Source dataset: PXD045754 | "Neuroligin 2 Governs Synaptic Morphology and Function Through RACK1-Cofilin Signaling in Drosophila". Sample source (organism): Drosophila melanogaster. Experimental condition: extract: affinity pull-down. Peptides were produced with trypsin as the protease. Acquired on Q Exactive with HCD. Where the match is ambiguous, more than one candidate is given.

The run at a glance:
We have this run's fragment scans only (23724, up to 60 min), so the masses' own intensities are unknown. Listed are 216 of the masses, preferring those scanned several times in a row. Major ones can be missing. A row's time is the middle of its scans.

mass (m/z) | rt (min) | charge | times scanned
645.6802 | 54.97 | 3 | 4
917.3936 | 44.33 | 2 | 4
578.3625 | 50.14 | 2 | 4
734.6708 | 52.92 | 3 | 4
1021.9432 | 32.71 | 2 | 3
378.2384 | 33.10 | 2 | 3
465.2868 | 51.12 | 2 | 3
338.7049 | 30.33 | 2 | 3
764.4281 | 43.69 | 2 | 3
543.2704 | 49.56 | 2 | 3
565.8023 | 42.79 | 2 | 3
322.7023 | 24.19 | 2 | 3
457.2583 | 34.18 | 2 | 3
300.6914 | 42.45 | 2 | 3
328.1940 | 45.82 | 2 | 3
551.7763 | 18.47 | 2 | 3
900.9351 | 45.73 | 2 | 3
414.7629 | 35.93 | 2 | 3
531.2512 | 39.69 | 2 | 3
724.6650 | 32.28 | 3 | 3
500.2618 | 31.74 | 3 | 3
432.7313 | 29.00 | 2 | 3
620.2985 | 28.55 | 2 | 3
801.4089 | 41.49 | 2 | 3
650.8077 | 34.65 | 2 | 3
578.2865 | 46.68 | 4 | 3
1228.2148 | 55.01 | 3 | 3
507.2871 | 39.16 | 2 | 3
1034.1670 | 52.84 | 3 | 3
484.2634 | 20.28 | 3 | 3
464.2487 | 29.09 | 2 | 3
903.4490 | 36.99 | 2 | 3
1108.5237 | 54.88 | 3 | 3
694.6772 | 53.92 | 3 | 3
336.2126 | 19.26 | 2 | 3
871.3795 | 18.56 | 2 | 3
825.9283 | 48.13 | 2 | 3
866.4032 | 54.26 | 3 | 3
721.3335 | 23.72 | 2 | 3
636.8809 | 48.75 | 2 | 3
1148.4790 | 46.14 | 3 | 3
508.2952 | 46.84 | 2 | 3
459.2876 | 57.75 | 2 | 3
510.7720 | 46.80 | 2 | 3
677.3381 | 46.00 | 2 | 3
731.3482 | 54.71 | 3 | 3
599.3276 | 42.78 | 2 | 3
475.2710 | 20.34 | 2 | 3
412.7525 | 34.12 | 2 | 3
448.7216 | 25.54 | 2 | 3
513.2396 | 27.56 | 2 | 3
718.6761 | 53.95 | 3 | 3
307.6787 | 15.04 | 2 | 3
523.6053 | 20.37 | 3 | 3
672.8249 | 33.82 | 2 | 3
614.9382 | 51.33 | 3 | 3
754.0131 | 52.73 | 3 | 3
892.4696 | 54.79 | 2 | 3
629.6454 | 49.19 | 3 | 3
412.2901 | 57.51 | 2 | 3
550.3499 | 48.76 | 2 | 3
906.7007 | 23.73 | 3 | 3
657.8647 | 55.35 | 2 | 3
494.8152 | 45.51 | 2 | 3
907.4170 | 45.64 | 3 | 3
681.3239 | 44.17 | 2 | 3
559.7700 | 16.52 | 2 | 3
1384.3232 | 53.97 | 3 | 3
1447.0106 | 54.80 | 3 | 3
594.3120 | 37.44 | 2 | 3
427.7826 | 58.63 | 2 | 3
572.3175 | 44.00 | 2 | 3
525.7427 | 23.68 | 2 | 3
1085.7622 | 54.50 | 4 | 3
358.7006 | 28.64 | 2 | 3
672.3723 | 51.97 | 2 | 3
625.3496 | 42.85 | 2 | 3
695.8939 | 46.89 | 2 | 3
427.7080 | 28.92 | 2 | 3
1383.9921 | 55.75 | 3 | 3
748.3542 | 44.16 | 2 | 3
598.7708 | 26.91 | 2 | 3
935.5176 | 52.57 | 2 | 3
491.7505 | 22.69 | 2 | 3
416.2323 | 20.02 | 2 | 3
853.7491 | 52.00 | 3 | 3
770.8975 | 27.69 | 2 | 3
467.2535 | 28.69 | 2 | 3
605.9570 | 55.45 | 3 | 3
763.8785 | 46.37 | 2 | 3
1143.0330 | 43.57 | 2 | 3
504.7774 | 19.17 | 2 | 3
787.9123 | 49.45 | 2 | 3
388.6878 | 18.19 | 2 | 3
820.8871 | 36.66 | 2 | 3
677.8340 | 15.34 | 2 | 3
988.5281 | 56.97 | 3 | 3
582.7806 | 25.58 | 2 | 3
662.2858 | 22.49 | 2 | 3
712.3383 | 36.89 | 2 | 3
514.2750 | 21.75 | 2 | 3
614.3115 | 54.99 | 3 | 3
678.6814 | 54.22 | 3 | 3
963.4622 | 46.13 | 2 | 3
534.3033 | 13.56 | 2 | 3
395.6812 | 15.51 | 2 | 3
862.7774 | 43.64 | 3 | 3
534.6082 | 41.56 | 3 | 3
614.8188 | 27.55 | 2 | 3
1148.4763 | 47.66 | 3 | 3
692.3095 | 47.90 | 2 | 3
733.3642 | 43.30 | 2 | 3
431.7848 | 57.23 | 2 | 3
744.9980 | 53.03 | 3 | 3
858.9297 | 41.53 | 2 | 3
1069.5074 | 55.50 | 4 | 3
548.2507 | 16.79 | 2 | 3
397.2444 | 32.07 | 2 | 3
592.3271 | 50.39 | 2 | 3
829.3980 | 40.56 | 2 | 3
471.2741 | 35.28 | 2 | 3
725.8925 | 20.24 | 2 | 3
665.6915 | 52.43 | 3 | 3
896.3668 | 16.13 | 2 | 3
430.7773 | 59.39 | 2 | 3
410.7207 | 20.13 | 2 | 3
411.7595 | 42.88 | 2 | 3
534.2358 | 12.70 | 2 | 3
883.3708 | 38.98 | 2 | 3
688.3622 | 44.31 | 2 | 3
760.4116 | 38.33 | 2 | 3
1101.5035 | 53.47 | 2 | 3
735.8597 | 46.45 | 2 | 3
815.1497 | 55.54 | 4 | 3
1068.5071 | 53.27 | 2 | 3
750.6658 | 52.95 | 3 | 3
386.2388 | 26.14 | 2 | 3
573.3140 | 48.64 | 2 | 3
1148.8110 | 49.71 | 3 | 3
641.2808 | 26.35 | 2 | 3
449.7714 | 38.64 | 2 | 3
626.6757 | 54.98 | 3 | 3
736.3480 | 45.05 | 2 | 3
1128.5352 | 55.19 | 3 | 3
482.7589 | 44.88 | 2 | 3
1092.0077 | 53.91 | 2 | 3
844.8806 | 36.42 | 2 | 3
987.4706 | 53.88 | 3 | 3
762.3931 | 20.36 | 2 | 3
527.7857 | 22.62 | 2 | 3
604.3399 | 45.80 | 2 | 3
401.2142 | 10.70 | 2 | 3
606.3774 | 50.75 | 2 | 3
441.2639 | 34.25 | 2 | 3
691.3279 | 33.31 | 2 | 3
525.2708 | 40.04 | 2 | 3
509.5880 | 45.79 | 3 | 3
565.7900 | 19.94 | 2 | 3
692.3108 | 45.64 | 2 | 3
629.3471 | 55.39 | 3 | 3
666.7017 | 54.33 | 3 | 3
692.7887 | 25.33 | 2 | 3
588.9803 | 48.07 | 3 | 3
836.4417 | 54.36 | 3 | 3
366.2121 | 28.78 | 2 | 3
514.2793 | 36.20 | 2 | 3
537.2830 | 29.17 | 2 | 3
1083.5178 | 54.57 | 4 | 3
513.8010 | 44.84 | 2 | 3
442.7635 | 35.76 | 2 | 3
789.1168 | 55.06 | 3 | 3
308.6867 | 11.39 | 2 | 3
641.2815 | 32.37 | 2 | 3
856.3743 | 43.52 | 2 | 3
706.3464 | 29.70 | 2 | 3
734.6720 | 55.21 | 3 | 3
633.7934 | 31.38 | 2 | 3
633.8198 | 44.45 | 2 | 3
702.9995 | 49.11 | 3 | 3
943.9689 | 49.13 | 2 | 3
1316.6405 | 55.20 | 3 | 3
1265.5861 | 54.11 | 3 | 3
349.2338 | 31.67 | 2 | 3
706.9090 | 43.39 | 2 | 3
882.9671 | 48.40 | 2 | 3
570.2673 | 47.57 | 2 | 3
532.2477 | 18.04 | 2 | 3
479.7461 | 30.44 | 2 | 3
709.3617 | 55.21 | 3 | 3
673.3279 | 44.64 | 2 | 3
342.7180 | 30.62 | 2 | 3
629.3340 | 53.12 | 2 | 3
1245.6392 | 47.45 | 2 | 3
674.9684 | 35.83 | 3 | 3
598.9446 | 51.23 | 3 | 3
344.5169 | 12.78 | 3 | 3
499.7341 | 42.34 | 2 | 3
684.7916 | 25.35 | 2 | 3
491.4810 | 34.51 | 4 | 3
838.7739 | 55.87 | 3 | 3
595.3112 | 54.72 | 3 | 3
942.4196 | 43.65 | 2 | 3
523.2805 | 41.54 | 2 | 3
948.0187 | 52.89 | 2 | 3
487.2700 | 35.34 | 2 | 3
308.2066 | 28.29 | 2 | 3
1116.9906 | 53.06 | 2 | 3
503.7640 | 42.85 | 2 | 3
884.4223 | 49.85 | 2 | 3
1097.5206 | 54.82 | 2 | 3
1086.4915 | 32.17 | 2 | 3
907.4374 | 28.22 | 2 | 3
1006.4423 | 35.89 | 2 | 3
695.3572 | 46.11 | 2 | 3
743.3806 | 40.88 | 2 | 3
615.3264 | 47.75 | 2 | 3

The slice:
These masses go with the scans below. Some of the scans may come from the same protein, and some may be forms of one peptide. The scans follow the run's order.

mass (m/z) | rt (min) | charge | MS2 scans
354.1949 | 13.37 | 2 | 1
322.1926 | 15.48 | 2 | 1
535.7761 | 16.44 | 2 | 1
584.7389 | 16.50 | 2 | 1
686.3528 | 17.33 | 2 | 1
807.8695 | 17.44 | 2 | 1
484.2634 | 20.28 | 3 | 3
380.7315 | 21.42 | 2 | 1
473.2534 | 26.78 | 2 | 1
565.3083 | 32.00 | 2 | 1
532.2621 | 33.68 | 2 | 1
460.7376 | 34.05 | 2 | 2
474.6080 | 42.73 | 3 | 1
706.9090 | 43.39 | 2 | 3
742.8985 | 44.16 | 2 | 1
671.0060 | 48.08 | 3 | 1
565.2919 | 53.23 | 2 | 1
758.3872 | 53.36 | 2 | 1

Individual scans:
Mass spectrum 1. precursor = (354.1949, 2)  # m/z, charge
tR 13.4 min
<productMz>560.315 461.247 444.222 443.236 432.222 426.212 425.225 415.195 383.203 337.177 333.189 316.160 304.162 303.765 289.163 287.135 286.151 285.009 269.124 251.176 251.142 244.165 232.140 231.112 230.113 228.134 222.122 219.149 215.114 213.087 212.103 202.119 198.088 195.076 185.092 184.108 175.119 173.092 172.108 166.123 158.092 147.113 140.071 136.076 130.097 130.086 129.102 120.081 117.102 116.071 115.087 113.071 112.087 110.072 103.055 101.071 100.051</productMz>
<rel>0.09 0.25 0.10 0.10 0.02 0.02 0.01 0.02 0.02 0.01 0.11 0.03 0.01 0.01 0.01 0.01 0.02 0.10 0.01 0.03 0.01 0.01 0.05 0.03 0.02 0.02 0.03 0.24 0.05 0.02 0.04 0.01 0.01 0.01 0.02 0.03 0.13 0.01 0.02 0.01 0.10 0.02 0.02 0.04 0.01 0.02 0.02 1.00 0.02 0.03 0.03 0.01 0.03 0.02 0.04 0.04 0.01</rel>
Peptide call: FVGATGR (firm, 99%)
Source protein: Solute carrier organic anion transporter family member (Oatp58Db-RA, C4XVL1)
Ions assigned:
112.09 → imm R-NH3
120.08 → imm F
158.09 → y1-NH3+
173.09 → int(AT)
175.12 → y1+
212.10 → int(GAT-H2O)
215.11 → y2-NH3+
219.15 → a2+
222.12 → y5-H2O++
228.13 → int(VGA)
230.11 → int(GAT)
232.14 → y2+
287.14 → int(GATG)
304.16 → b3+
316.16 → y3-NH3+
333.19 → y3+
443.24 → y5-H2O+
444.22 → y5-NH3+
461.25 → y5+
560.32 → y6+

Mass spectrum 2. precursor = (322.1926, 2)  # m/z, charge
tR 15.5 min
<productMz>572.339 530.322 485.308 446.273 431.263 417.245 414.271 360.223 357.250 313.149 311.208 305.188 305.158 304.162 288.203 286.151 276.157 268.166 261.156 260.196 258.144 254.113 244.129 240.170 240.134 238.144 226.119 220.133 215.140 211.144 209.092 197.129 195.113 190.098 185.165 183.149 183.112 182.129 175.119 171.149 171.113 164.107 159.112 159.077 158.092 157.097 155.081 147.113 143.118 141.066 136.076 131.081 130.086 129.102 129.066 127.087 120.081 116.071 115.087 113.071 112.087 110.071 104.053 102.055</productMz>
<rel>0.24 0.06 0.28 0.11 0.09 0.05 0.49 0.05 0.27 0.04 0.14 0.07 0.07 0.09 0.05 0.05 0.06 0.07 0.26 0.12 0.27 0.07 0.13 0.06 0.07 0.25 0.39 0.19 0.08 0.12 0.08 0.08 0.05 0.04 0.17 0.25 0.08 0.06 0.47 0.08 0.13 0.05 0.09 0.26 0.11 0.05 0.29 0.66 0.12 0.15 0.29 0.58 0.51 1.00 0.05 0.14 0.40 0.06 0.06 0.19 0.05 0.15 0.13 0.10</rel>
Peptide call: ASAGPLK (firm, 99%)
Source protein: Large ribosomal subunit protein eL14 (RpL14, P55841)
Ions assigned:
129.10 → y1-H2O+
130.09 → y1-NH3+
131.08 → a2+
141.07 → b2-H2O+
147.11 → y1+
159.08 → b2+
226.12 → int(AGP)
260.20 → y2+
268.17 → int(GPL)
313.15 → int(SAGP)
357.25 → y3+
414.27 → y4+
485.31 → y5+
572.34 → y6+

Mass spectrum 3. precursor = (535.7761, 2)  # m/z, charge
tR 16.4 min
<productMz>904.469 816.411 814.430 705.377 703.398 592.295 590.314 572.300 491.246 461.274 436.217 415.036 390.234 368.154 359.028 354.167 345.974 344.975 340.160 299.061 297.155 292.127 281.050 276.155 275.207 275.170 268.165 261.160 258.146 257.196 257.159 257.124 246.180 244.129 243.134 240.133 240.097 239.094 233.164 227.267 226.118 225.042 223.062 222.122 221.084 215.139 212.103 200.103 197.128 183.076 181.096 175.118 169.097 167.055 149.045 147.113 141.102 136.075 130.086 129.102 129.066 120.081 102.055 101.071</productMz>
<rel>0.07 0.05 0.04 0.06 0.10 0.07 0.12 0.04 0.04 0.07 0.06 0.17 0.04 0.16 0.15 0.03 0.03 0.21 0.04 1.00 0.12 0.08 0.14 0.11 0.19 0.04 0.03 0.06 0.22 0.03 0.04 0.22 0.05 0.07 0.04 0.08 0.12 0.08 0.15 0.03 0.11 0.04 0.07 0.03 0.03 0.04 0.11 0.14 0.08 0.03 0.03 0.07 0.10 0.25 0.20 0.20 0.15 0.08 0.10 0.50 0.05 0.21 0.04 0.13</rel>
Peptide call: [Gln->pyro-Glu]-QGAQIEADKK (firm, 99%)
Source protein: Trifunctional purine biosynthetic protein adenosine-3 (Gart, P00967)
Ions assigned:
101.07 → imm Q
102.06 → imm E
129.10 → y1-H2O+
130.09 → y1-NH3+
147.11 → y1+
212.10 → a3+
240.10 → b3+
257.20 → y2-H2O+
275.21 → y2+
340.16 → a4+
368.15 → b4+
390.23 → y3+
461.27 → y4+
572.30 → y5-H2O+
590.31 → y5+
703.40 → y6+
814.43 → y7-NH3+

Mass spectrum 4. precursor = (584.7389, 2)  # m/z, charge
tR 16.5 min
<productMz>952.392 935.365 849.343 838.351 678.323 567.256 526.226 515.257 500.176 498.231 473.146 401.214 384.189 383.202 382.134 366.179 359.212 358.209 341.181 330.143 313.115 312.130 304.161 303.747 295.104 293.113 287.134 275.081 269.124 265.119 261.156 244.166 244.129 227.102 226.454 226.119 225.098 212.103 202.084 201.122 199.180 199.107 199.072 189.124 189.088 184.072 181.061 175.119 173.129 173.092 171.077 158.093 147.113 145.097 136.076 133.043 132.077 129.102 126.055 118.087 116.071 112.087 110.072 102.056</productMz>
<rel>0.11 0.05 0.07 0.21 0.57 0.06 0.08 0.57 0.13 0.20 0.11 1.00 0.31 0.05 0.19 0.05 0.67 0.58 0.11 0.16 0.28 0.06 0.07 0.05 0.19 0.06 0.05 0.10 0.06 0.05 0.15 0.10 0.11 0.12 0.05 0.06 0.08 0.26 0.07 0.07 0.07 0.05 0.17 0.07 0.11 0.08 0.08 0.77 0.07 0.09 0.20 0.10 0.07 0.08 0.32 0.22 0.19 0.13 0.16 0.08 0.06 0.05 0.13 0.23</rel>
Peptide call: ESNC[Carbamidomethyl]YNPER (firm, 99%)
Source protein: Clathrin heavy chain (Chc, P29742)
Ions assigned:
102.06 → a1+
112.09 → imm R-NH3
133.04 → imm C(cam)
136.08 → imm Y
158.09 → y1-NH3+
175.12 → y1+
184.07 → int(SN-H2O)
189.09 → a2+
199.07 → b2-H2O+
199.11 → int(PE-CO)
202.08 → int(SN)
212.10 → int(NP)
227.10 → int(PE)
275.08 → int(NC[Carbamidomethyl])
287.13 → y2-NH3+
304.16 → y2+
313.12 → b3-H2O+
383.20 → y3-H2O+
384.19 → y3-NH3+
401.21 → y3+
473.15 → b4-H2O+
498.23 → y4-NH3+
515.26 → y4+
678.32 → y5+
838.35 → y6+
935.37 → y7-NH3+
952.39 → y7+

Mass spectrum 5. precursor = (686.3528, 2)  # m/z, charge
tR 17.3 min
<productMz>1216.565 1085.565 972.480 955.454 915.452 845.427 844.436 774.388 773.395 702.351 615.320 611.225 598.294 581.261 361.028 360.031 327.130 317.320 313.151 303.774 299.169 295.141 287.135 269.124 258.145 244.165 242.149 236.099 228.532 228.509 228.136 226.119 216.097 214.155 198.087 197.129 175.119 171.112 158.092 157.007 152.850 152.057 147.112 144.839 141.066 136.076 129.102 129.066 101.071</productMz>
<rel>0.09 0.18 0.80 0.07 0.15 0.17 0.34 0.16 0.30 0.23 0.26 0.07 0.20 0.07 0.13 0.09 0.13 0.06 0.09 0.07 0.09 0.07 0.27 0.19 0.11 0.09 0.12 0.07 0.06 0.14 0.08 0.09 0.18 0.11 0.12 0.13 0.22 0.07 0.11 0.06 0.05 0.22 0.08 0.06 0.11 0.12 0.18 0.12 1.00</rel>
Peptide call: ASQIGAAASPQSQR (firm, 99%)
Source protein: pyridoxal 5'-phosphate synthase (sgll, Q9VHZ5)
Ions assigned:
101.07 → imm Q
129.07 → int(GA)
141.07 → b2-H2O+
158.09 → y1-NH3+
171.11 → int(IG)
175.12 → y1+
198.09 → int(SQ-H2O)
214.16 → int(QI-CO)
216.10 → int(SQ)
226.12 → int(PQ)
242.15 → int(QI)
269.12 → b3-H2O+
287.14 → b3+
295.14 → int(SPQ-H2O)
299.17 → int(QIG)
313.15 → int(SPQ)
598.29 → y5-NH3+
615.32 → y5+
702.35 → y6+
773.40 → y7+
844.44 → y8+
915.45 → y9+
955.45 → y10-NH3+
972.48 → y10+
1085.57 → y11+

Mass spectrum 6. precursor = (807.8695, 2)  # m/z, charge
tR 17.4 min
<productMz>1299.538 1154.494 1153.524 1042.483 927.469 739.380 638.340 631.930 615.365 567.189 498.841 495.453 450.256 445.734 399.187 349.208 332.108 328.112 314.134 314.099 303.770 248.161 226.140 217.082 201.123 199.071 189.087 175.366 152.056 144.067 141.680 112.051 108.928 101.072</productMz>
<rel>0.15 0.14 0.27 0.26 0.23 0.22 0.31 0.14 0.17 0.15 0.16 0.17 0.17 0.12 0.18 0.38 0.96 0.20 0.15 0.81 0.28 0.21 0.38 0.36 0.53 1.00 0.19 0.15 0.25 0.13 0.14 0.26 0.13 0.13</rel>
Peptide call: DTDIQDTSTSTTTTK (firm, 99%)
Source protein: Isoform 2 of Nicotinate phosphoribosyltransferase (Naprt, Q9VQX4-2) (or a close relative)
Ions assigned:
101.07 → imm Q
189.09 → a2+
199.07 → b2-H2O+
217.08 → b2+
248.16 → y2+
314.10 → b3-H2O+
332.11 → b3+
349.21 → y3+
450.26 → y4+
638.34 → y6+
739.38 → y7+
927.47 → y9+
1042.48 → y10+
1153.52 → y11-NH3+

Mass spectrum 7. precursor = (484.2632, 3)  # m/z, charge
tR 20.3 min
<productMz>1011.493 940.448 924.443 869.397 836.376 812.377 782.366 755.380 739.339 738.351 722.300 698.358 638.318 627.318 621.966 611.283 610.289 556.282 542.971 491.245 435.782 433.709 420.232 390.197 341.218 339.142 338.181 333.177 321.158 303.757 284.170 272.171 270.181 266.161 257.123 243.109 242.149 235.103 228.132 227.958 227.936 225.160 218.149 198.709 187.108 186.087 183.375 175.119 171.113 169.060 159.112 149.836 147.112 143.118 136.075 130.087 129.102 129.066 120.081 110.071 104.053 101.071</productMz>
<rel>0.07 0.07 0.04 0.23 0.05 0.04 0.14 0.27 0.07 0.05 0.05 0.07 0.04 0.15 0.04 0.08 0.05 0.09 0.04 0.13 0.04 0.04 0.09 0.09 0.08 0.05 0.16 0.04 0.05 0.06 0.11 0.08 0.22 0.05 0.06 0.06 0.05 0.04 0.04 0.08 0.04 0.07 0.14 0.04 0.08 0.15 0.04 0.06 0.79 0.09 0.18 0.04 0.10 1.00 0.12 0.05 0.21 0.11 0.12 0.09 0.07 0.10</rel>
Peptide call: AVVAVAGQGAAASNHK (firm, 99%)
Source protein: AT02348p (UQCR-C2, Q9VV75)
Ions assigned:
101.07 → imm Q
110.07 → imm H
129.07 → int(AG)
129.10 → y1-H2O+
130.09 → y1-NH3+
143.12 → a2+
147.11 → y1+
171.11 → b2+
186.09 → int(GQ)
228.13 → int(VAG)
242.15 → int(AVA)
243.11 → int(GQG)
257.12 → int(AGQ)
266.16 → y2-H2O+
270.18 → b3+
284.17 → y2+
339.14 → int(SNH)
341.22 → b4+
433.71 → y9-NH3++
556.28 → y5+
610.29 → y6-NH3+
627.32 → y6+
698.36 → y7+
738.35 → y8-NH3+
755.38 → y8+
940.45 → y10+
1011.49 → y11+

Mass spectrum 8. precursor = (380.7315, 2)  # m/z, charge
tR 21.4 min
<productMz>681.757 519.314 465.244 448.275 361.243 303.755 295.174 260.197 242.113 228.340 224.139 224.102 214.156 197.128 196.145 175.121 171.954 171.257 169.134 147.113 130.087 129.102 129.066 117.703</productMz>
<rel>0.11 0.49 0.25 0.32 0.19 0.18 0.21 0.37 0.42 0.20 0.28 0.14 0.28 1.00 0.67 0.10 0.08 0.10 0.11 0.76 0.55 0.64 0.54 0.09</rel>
Peptide call: QIASTLK (firm, 99%)
Source protein: T-complex protein 1 subunit epsilon (CCT5, Q7KKI0)
Ions assigned:
129.10 → y1-H2O+
130.09 → y1-NH3+
147.11 → y1+
214.16 → a2+
224.14 → b2-H2O+
260.20 → y2+
295.17 → b3-H2O+
361.24 → y3+
448.28 → y4+
519.31 → y5+

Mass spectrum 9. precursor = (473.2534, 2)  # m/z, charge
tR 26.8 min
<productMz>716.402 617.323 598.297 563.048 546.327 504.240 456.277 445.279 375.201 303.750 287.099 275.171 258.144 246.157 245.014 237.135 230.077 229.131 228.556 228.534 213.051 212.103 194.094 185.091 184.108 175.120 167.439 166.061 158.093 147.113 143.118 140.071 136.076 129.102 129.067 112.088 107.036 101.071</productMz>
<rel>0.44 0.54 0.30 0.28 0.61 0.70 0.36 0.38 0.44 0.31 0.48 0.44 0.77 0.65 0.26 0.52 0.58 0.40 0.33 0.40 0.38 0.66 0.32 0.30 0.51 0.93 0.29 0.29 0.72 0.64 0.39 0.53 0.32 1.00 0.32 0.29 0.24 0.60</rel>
Peptide call: QTVLEEAR (firm, 98%)
Source protein: Tyrosine 3-monooxygenase (ple, P18459)
Ions assigned:
101.07 → a1+
112.09 → imm R-NH3
158.09 → y1-NH3+
175.12 → y1+
212.10 → b2-H2O+
229.13 → y2-NH3+
246.16 → y2+
375.20 → y3+
504.24 → y4+
617.32 → y5+
716.40 → y6+

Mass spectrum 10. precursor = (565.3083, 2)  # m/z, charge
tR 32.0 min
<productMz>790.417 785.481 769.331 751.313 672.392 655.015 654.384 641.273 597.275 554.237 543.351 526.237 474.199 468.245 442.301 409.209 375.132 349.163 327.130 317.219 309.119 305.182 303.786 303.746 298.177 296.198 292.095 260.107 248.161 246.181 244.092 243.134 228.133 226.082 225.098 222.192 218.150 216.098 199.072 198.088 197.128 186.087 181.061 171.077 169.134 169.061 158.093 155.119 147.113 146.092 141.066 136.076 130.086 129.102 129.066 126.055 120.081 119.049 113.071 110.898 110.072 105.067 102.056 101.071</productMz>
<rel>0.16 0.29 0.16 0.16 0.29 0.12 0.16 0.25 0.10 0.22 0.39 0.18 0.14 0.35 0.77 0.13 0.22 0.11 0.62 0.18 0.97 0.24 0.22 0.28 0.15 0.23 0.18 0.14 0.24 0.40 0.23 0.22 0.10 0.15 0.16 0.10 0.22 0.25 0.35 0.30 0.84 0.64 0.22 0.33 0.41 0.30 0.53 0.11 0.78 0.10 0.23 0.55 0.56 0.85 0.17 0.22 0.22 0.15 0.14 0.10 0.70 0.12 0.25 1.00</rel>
Peptide call: ESQLETPVVK (firm, 99%)
Source protein: Ubiquitin fusion degradation protein 1 homolog (Ufd1, Q9VTF9)
Ions assigned:
101.07 → imm Q
102.06 → a1+
129.10 → y1-H2O+
130.09 → y1-NH3+
147.11 → y1+
199.07 → b2-H2O+
246.18 → y2+
296.20 → int(PVV)
298.18 → int(TPV)
327.13 → b3-H2O+
442.30 → y4+
543.35 → y5+
654.38 → y6-H2O+
672.39 → y6+
785.48 → y7+

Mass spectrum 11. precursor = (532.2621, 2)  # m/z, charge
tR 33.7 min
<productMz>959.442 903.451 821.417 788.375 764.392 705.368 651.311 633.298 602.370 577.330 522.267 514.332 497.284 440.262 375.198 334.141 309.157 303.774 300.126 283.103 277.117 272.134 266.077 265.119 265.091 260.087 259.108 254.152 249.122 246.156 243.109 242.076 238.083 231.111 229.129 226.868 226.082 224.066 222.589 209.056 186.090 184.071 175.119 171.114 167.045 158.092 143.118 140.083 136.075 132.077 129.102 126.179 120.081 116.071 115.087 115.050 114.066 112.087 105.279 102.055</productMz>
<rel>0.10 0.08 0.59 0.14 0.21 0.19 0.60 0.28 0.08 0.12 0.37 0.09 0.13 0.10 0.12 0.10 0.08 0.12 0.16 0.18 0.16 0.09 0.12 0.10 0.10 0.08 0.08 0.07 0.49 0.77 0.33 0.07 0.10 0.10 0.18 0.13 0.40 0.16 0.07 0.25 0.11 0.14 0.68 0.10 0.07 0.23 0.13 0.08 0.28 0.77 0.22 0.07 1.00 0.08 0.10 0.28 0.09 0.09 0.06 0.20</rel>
Peptide call: NQGIEFEAR (firm, 99%)
Source protein: Adenylate kinase 1 (Ak1, Q8IQG9)
Ions assigned:
102.06 → imm E
112.09 → imm R-NH3
120.08 → imm F
143.12 → int(GI-CO)
158.09 → y1-NH3+
171.11 → int(GI)
175.12 → y1+
226.08 → b2-NH3+
229.13 → y2-NH3+
243.11 → b2+
246.16 → y2+
249.12 → int(EF-CO)
259.11 → int(EF-H2O)
272.13 → a3+
277.12 → int(EF)
283.10 → b3-NH3+
300.13 → b3+
375.20 → y3+
522.27 → y4+
633.30 → y5-H2O+
651.31 → y5+
764.39 → y6+
821.42 → y7+

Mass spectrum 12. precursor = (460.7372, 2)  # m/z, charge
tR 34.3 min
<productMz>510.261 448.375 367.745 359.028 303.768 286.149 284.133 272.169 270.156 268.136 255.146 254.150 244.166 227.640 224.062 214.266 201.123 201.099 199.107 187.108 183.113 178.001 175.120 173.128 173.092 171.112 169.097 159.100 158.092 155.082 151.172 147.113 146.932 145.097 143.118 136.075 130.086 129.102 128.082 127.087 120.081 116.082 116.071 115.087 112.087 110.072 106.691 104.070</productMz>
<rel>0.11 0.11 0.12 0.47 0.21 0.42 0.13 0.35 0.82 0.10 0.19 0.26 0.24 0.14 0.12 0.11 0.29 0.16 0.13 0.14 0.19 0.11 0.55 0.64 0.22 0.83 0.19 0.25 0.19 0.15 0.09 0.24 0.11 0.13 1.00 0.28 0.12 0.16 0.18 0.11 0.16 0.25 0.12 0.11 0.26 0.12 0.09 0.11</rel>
Peptide call: none found

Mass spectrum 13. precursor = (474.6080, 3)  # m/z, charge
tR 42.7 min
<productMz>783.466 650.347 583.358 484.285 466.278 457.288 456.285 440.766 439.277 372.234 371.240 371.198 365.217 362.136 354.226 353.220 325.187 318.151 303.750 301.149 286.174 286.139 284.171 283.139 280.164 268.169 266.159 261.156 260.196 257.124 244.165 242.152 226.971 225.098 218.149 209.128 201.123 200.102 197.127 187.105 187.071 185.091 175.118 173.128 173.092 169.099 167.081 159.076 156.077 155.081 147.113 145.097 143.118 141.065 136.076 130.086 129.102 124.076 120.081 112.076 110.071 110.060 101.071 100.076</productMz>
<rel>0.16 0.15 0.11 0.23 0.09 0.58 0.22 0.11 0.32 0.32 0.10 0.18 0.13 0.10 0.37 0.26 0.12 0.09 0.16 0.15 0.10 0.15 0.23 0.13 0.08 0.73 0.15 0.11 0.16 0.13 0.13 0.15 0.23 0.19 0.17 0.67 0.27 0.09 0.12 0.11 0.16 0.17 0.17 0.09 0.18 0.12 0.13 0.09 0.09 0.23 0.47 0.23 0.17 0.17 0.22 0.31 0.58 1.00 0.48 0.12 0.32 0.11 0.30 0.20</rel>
Peptide call: ATQAGIPSLVISHK (firm, 99%)
Source protein: Trifunctional purine biosynthetic protein adenosine-3 (Gart, P00967)
Ions assigned:
101.07 → imm Q
110.07 → imm H
129.10 → y1-H2O+
130.09 → y1-NH3+
145.10 → a2+
147.11 → y1+
155.08 → b2-H2O+
173.09 → b2+
242.15 → int(AGI)
257.12 → int(QAG)
266.16 → y2-H2O+
283.14 → b3-H2O+
284.17 → y2+
301.15 → b3+
371.20 → y3+
440.77 → y8++
466.28 → y4-H2O+
484.29 → y4+
583.36 → y5+
783.47 → y7+

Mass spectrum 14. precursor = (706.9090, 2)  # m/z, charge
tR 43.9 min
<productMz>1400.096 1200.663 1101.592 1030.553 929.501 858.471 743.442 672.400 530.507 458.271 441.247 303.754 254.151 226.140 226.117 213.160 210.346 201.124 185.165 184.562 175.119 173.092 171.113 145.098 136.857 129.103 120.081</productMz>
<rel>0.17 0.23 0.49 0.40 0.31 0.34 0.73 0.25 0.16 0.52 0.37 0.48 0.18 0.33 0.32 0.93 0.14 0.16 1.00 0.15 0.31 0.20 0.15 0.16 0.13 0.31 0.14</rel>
Peptide call: LVVATADATLPVSR (firm, 99%)
Source protein: AT02348p (UQCR-C2, Q9VV75)
Ions assigned:
145.10 → int(AT-CO)
171.11 → int(VA)
173.09 → int(AT)
175.12 → y1+
185.17 → a2+
213.16 → b2+
441.25 → y4-NH3+
458.27 → y4+
672.40 → y6+
743.44 → y7+
858.47 → y8+
929.50 → y9+
1030.55 → y10+
1101.59 → y11+
1200.66 → y12+

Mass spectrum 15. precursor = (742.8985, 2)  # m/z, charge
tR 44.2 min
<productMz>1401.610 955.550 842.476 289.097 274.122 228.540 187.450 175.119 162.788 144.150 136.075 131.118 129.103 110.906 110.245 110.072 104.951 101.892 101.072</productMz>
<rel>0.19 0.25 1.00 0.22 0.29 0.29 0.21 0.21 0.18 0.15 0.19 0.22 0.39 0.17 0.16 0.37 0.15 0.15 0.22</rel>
Peptide call: IC[Carbamidomethyl]QQLPTLEQVR (good, 90%)
Source protein: Isoform 2 of Nicotinate phosphoribosyltransferase (Naprt, Q9VQX4-2) (or a close relative)
Ions assigned:
101.07 → imm Q
175.12 → y1+
274.12 → b2+
842.48 → y7+
955.55 → y8+

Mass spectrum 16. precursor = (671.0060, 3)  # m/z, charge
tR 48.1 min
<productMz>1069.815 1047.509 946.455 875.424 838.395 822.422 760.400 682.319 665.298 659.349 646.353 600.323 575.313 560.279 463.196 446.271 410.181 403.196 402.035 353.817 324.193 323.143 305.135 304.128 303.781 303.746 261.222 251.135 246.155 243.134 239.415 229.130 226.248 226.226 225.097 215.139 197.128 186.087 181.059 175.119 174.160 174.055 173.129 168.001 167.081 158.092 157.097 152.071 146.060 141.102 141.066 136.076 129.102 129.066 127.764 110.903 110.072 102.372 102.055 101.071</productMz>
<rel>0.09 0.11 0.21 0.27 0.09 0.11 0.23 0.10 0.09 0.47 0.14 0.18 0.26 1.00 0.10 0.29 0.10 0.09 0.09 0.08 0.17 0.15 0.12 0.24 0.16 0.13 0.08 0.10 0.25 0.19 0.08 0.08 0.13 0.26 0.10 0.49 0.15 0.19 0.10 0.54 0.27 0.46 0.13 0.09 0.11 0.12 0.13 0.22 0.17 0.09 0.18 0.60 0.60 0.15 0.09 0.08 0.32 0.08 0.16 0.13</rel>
Peptide call: ELVGYTVTTTADNAETGLR (firm, 99%)
Source protein: AT02348p (UQCR-C2, Q9VV75)
Ions assigned:
102.06 → a1+
136.08 → imm Y
158.09 → y1-NH3+
175.12 → y1+
215.14 → a2+
243.13 → b2+
324.19 → b3-H2O+
446.27 → y4+
575.31 → y5+
646.35 → y6+
760.40 → y7+
875.42 → y8+
946.46 → y9+
1047.51 → y10+

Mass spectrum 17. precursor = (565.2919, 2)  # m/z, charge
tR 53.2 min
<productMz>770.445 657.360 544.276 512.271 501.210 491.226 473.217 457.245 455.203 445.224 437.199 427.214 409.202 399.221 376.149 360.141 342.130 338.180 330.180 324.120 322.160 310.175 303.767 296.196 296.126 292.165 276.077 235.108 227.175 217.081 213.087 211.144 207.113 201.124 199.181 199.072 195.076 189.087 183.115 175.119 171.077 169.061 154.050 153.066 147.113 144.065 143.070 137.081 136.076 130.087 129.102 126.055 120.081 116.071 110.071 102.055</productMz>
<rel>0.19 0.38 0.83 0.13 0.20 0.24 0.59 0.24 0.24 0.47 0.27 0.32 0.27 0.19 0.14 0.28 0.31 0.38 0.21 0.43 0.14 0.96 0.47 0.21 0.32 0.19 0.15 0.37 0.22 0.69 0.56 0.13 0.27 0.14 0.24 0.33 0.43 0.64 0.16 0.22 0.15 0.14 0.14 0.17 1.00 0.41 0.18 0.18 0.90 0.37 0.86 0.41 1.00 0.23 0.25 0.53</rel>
Peptide call: [Acetyl]-TSEIISFYK (firm, 99%)
Source protein: Fatty acyl-CoA reductase (anon-WO0140519.58, Q9VG86)
Ions assigned:
102.06 → imm E
116.07 → a1+
120.08 → imm F
129.10 → y1-H2O+
130.09 → y1-NH3+
136.08 → imm Y
137.08 → imm Y 13C
144.07 → b1+
147.11 → y1+
183.12 → int(IS-H2O)
189.09 → int(SE-CO)
199.07 → int(SE-H2O)
199.18 → int(II-CO)
201.12 → int(IS)
207.11 → int(SF-CO)
213.09 → b2-H2O+
217.08 → int(SE)
227.18 → int(II)
235.11 → int(SF)
292.17 → y2-H2O+
310.18 → y2+
342.13 → b3-H2O+
360.14 → b3+
457.25 → y3+
544.28 → y4+
657.36 → y5+
770.45 → y6+

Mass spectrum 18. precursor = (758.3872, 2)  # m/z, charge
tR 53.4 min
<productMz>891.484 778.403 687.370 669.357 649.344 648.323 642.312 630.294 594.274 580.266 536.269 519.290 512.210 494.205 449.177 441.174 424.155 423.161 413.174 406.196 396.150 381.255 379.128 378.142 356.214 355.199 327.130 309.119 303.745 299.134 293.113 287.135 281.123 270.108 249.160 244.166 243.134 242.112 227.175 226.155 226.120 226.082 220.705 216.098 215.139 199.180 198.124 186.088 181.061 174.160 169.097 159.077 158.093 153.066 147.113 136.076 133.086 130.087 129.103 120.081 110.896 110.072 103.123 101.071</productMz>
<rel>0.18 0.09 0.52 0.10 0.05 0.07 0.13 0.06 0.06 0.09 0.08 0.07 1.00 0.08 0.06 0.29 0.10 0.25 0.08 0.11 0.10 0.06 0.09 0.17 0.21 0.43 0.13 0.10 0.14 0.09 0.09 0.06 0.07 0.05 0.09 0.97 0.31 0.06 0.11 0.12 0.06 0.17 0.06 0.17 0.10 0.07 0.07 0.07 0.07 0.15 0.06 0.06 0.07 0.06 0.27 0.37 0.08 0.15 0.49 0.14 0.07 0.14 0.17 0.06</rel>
Peptide call: [Gln->pyro-Glu]-QNTNAILELYEPK (firm, 99%)
Source protein: Adenylate kinase 1 (Ak1, Q8IQG9)
Ions assigned:
101.07 → imm Q
129.10 → y1-H2O+
130.09 → y1-NH3+
136.08 → imm Y
147.11 → y1+
158.09 → int(NA-CO)
186.09 → int(NA)
199.18 → int(IL-CO)
215.14 → int(LE-CO)
216.10 → int(NT)
226.08 → b2+
226.16 → y2-H2O+
227.18 → int(IL)
243.13 → int(LE)
244.17 → y2+
287.14 → int(TNA)
293.11 → int(YE)
299.13 → a3+
309.12 → b3-H2O+
327.13 → b3+
355.20 → y3-H2O+
406.20 → int(ELY)
423.16 → b4-H2O+
441.17 → b4+
494.21 → b5-H2O+
512.21 → b5+
536.27 → y4+
778.40 → y6+
891.48 → y7+

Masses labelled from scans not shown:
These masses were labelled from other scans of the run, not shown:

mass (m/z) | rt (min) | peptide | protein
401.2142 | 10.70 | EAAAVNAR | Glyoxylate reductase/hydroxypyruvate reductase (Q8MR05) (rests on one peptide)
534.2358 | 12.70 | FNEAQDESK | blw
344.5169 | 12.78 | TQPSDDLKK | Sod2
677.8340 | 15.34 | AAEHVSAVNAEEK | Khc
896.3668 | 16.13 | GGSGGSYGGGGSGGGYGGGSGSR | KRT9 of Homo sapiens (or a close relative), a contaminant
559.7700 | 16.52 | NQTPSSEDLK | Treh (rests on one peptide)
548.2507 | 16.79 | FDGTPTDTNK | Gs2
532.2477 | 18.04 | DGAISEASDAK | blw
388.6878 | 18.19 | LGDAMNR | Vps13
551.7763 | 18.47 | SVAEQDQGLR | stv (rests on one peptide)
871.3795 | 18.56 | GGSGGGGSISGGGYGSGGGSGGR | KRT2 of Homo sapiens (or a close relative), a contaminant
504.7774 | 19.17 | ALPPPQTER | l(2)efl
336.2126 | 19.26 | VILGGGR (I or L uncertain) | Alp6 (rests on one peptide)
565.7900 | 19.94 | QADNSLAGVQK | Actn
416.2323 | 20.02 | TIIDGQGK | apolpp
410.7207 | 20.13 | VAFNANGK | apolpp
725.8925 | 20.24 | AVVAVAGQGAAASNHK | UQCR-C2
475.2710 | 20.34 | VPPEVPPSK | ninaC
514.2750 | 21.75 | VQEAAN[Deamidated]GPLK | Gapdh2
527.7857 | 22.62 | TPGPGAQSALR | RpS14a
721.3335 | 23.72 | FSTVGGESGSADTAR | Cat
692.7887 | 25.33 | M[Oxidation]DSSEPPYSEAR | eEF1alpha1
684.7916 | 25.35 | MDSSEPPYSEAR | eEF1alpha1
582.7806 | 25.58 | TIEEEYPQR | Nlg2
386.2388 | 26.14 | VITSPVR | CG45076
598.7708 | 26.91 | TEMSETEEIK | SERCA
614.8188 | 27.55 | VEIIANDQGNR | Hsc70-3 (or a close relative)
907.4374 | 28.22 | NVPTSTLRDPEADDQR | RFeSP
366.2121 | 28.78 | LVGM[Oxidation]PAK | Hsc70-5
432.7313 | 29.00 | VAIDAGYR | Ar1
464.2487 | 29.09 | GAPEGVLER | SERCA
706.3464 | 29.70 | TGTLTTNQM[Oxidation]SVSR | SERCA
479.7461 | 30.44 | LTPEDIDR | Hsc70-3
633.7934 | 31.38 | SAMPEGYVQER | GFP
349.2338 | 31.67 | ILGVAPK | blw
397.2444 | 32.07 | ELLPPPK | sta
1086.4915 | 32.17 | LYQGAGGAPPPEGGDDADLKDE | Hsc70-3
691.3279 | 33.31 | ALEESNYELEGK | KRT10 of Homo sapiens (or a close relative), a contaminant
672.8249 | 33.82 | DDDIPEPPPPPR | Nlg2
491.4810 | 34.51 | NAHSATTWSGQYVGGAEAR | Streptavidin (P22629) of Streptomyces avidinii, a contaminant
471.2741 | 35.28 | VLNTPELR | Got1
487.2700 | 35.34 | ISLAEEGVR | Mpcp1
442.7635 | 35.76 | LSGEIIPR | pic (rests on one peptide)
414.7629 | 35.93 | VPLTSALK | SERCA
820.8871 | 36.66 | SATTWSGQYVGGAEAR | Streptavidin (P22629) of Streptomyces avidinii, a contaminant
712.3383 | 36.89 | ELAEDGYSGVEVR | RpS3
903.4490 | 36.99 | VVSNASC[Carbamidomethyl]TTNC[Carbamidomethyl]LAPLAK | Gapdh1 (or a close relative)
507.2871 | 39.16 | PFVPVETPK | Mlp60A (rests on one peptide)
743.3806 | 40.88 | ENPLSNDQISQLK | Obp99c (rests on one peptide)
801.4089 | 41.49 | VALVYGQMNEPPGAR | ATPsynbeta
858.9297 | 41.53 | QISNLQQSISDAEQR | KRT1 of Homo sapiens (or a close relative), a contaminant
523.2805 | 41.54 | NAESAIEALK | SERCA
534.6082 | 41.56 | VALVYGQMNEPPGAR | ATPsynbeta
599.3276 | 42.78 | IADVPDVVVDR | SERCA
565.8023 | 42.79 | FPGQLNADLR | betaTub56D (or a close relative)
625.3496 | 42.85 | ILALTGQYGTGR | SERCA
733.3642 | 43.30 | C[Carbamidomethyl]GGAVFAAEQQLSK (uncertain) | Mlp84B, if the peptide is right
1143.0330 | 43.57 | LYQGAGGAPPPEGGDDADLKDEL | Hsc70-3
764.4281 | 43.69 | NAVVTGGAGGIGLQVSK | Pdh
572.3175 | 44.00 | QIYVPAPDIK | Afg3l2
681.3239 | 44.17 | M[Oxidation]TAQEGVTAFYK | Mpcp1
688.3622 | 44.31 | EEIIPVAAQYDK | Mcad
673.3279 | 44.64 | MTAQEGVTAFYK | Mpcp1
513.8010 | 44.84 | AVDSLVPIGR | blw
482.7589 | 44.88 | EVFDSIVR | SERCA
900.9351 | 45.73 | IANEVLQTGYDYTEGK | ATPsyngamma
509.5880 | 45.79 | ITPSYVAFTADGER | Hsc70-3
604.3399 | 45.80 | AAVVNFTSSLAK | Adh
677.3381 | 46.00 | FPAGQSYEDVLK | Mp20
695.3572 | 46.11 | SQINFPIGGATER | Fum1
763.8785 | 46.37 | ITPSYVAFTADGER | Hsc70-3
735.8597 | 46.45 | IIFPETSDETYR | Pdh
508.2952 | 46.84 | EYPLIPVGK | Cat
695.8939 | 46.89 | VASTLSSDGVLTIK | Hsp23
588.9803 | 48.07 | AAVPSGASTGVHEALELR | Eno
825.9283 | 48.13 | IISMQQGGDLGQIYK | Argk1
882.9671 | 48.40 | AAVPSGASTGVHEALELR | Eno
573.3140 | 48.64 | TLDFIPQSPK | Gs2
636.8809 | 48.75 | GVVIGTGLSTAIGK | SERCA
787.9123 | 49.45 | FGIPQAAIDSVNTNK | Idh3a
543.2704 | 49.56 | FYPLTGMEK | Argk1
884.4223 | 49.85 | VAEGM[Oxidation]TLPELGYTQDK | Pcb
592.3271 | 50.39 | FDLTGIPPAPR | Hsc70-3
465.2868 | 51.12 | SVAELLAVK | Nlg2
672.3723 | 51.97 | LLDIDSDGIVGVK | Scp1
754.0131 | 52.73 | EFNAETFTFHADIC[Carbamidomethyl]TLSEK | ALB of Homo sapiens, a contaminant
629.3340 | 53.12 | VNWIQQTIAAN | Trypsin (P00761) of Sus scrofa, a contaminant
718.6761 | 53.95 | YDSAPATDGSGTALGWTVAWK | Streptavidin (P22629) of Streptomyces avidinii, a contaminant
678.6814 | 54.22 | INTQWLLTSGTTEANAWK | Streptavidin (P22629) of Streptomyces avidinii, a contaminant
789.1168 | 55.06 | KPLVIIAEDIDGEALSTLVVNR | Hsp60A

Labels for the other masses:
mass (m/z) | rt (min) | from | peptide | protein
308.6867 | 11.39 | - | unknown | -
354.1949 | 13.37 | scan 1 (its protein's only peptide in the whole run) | FVGATGR | Oatp58Db-RA (rests on one peptide)
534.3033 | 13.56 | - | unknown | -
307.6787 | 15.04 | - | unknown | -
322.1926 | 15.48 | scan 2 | ASAGPLK | RpL14
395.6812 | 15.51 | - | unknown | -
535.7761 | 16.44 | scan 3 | [Gln->pyro-Glu]-QGAQIEADKK | Gart
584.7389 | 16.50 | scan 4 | ESNC[Carbamidomethyl]YNPER | Chc
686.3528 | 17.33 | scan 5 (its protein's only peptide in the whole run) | ASQIGAAASPQSQR | sgll (rests on one peptide)
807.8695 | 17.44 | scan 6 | DTDIQDTSTSTTTTK | Naprt (or a close relative)
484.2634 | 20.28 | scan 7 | AVVAVAGQGAAASNHK | UQCR-C2
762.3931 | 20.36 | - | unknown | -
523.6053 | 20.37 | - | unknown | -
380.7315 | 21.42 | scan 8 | QIASTLK | CCT5
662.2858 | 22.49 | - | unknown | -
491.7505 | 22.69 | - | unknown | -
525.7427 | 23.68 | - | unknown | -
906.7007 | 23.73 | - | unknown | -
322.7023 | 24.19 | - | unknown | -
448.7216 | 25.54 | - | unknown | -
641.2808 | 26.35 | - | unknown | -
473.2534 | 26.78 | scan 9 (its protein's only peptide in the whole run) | QTVLEEAR | ple (rests on one peptide)
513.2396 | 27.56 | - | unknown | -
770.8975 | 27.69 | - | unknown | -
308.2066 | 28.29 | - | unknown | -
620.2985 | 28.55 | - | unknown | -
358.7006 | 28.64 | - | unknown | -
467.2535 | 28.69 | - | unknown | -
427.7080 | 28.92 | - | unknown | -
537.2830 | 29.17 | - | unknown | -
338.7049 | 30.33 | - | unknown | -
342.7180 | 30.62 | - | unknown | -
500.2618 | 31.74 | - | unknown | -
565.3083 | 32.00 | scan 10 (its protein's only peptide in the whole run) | ESQLETPVVK | Ufd1 (rests on one peptide)
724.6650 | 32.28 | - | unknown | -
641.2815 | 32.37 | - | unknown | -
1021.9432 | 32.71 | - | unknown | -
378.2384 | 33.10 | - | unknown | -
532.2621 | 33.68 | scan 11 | NQGIEFEAR | Ak1
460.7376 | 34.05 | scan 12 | unknown | -
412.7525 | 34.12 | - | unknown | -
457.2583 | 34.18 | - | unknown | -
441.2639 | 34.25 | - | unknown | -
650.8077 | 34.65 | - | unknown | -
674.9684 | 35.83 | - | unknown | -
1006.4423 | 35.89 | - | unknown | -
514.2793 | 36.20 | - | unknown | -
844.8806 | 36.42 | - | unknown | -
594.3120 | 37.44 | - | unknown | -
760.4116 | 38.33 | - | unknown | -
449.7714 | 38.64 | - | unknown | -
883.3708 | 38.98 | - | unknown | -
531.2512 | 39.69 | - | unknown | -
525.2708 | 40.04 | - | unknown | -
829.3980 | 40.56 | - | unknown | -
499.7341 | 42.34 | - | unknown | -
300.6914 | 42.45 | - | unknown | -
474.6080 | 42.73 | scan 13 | ATQAGIPSLVISHK | Gart
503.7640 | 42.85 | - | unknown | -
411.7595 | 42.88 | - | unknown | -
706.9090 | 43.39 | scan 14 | LVVATADATLPVSR | UQCR-C2
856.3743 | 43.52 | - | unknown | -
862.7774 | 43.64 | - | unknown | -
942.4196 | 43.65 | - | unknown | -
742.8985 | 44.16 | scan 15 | IC[Carbamidomethyl]QQLPTLEQVR | Naprt (or a close relative)
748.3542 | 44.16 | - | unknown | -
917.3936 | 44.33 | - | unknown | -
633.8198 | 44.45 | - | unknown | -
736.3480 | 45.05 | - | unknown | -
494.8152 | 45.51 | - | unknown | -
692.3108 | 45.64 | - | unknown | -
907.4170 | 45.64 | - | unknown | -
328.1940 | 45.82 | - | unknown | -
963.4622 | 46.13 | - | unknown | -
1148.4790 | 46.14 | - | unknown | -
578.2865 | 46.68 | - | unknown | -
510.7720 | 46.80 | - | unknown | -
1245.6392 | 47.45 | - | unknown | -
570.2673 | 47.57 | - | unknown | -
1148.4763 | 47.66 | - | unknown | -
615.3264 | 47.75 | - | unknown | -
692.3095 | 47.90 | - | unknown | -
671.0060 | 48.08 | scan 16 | ELVGYTVTTTADNAETGLR | UQCR-C2
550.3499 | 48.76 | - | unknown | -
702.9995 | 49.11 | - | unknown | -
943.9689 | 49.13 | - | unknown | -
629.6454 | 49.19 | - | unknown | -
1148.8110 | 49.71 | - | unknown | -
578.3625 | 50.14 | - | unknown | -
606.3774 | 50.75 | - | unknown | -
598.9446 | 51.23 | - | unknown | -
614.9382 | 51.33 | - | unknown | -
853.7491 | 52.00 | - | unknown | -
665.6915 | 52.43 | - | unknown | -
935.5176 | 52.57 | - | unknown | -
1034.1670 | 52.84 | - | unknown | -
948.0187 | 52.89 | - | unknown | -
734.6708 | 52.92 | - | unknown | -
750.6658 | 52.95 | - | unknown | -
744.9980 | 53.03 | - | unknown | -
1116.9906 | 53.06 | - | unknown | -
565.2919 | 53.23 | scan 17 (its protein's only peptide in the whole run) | [Acetyl]-TSEIISFYK | Fatty acyl-CoA reductase (Q9VG86) (rests on one peptide)
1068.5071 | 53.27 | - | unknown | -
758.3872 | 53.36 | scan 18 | [Gln->pyro-Glu]-QNTNAILELYEPK | Ak1
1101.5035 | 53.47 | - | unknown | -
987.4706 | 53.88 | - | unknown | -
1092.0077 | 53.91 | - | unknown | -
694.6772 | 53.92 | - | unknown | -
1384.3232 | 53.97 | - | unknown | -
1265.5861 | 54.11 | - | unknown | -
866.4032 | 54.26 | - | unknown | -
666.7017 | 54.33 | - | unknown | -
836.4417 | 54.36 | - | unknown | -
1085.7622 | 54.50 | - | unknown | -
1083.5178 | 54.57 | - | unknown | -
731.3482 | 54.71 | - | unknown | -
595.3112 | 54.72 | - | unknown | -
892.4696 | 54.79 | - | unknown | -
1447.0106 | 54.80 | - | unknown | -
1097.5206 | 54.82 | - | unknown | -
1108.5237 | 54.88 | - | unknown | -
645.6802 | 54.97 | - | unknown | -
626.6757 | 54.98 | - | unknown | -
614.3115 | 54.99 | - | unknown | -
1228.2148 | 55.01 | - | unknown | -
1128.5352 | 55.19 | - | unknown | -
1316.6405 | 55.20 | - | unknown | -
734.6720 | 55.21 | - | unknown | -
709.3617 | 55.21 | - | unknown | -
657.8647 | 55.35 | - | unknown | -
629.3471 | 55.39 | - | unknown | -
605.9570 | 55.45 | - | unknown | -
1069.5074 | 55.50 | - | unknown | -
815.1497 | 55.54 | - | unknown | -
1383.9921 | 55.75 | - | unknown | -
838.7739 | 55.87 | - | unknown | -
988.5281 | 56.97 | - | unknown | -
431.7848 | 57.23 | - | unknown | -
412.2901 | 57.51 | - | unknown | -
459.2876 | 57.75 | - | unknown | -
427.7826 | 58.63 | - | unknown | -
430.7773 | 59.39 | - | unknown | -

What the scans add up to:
- Scans 3 and 13: 2 peptides of Trifunctional purine biosynthetic protein adenosine-3 (Gart, P00967). These scans cover residues 102-111 and 1201-1214 of its 1353 residues.
- Scans 6 and 15: 2 peptides of Isoform 2 of Nicotinate phosphoribosyltransferase (Naprt, Q9VQX4-2). These scans cover residues 372-386 and 607-618 of its 667 residues. Each could also come from a close relative.
- Scans 7, 14 and 16: 3 peptides of AT02348p (UQCR-C2, Q9VV75). These scans cover residues 41-54, 111-129 and 256-271 of its 440 residues.
- Scans 11 and 18: 2 peptides of Adenylate kinase 1 (Ak1, Q8IQG9). These scans cover residues 124-132 and 181-193 of its 229 residues.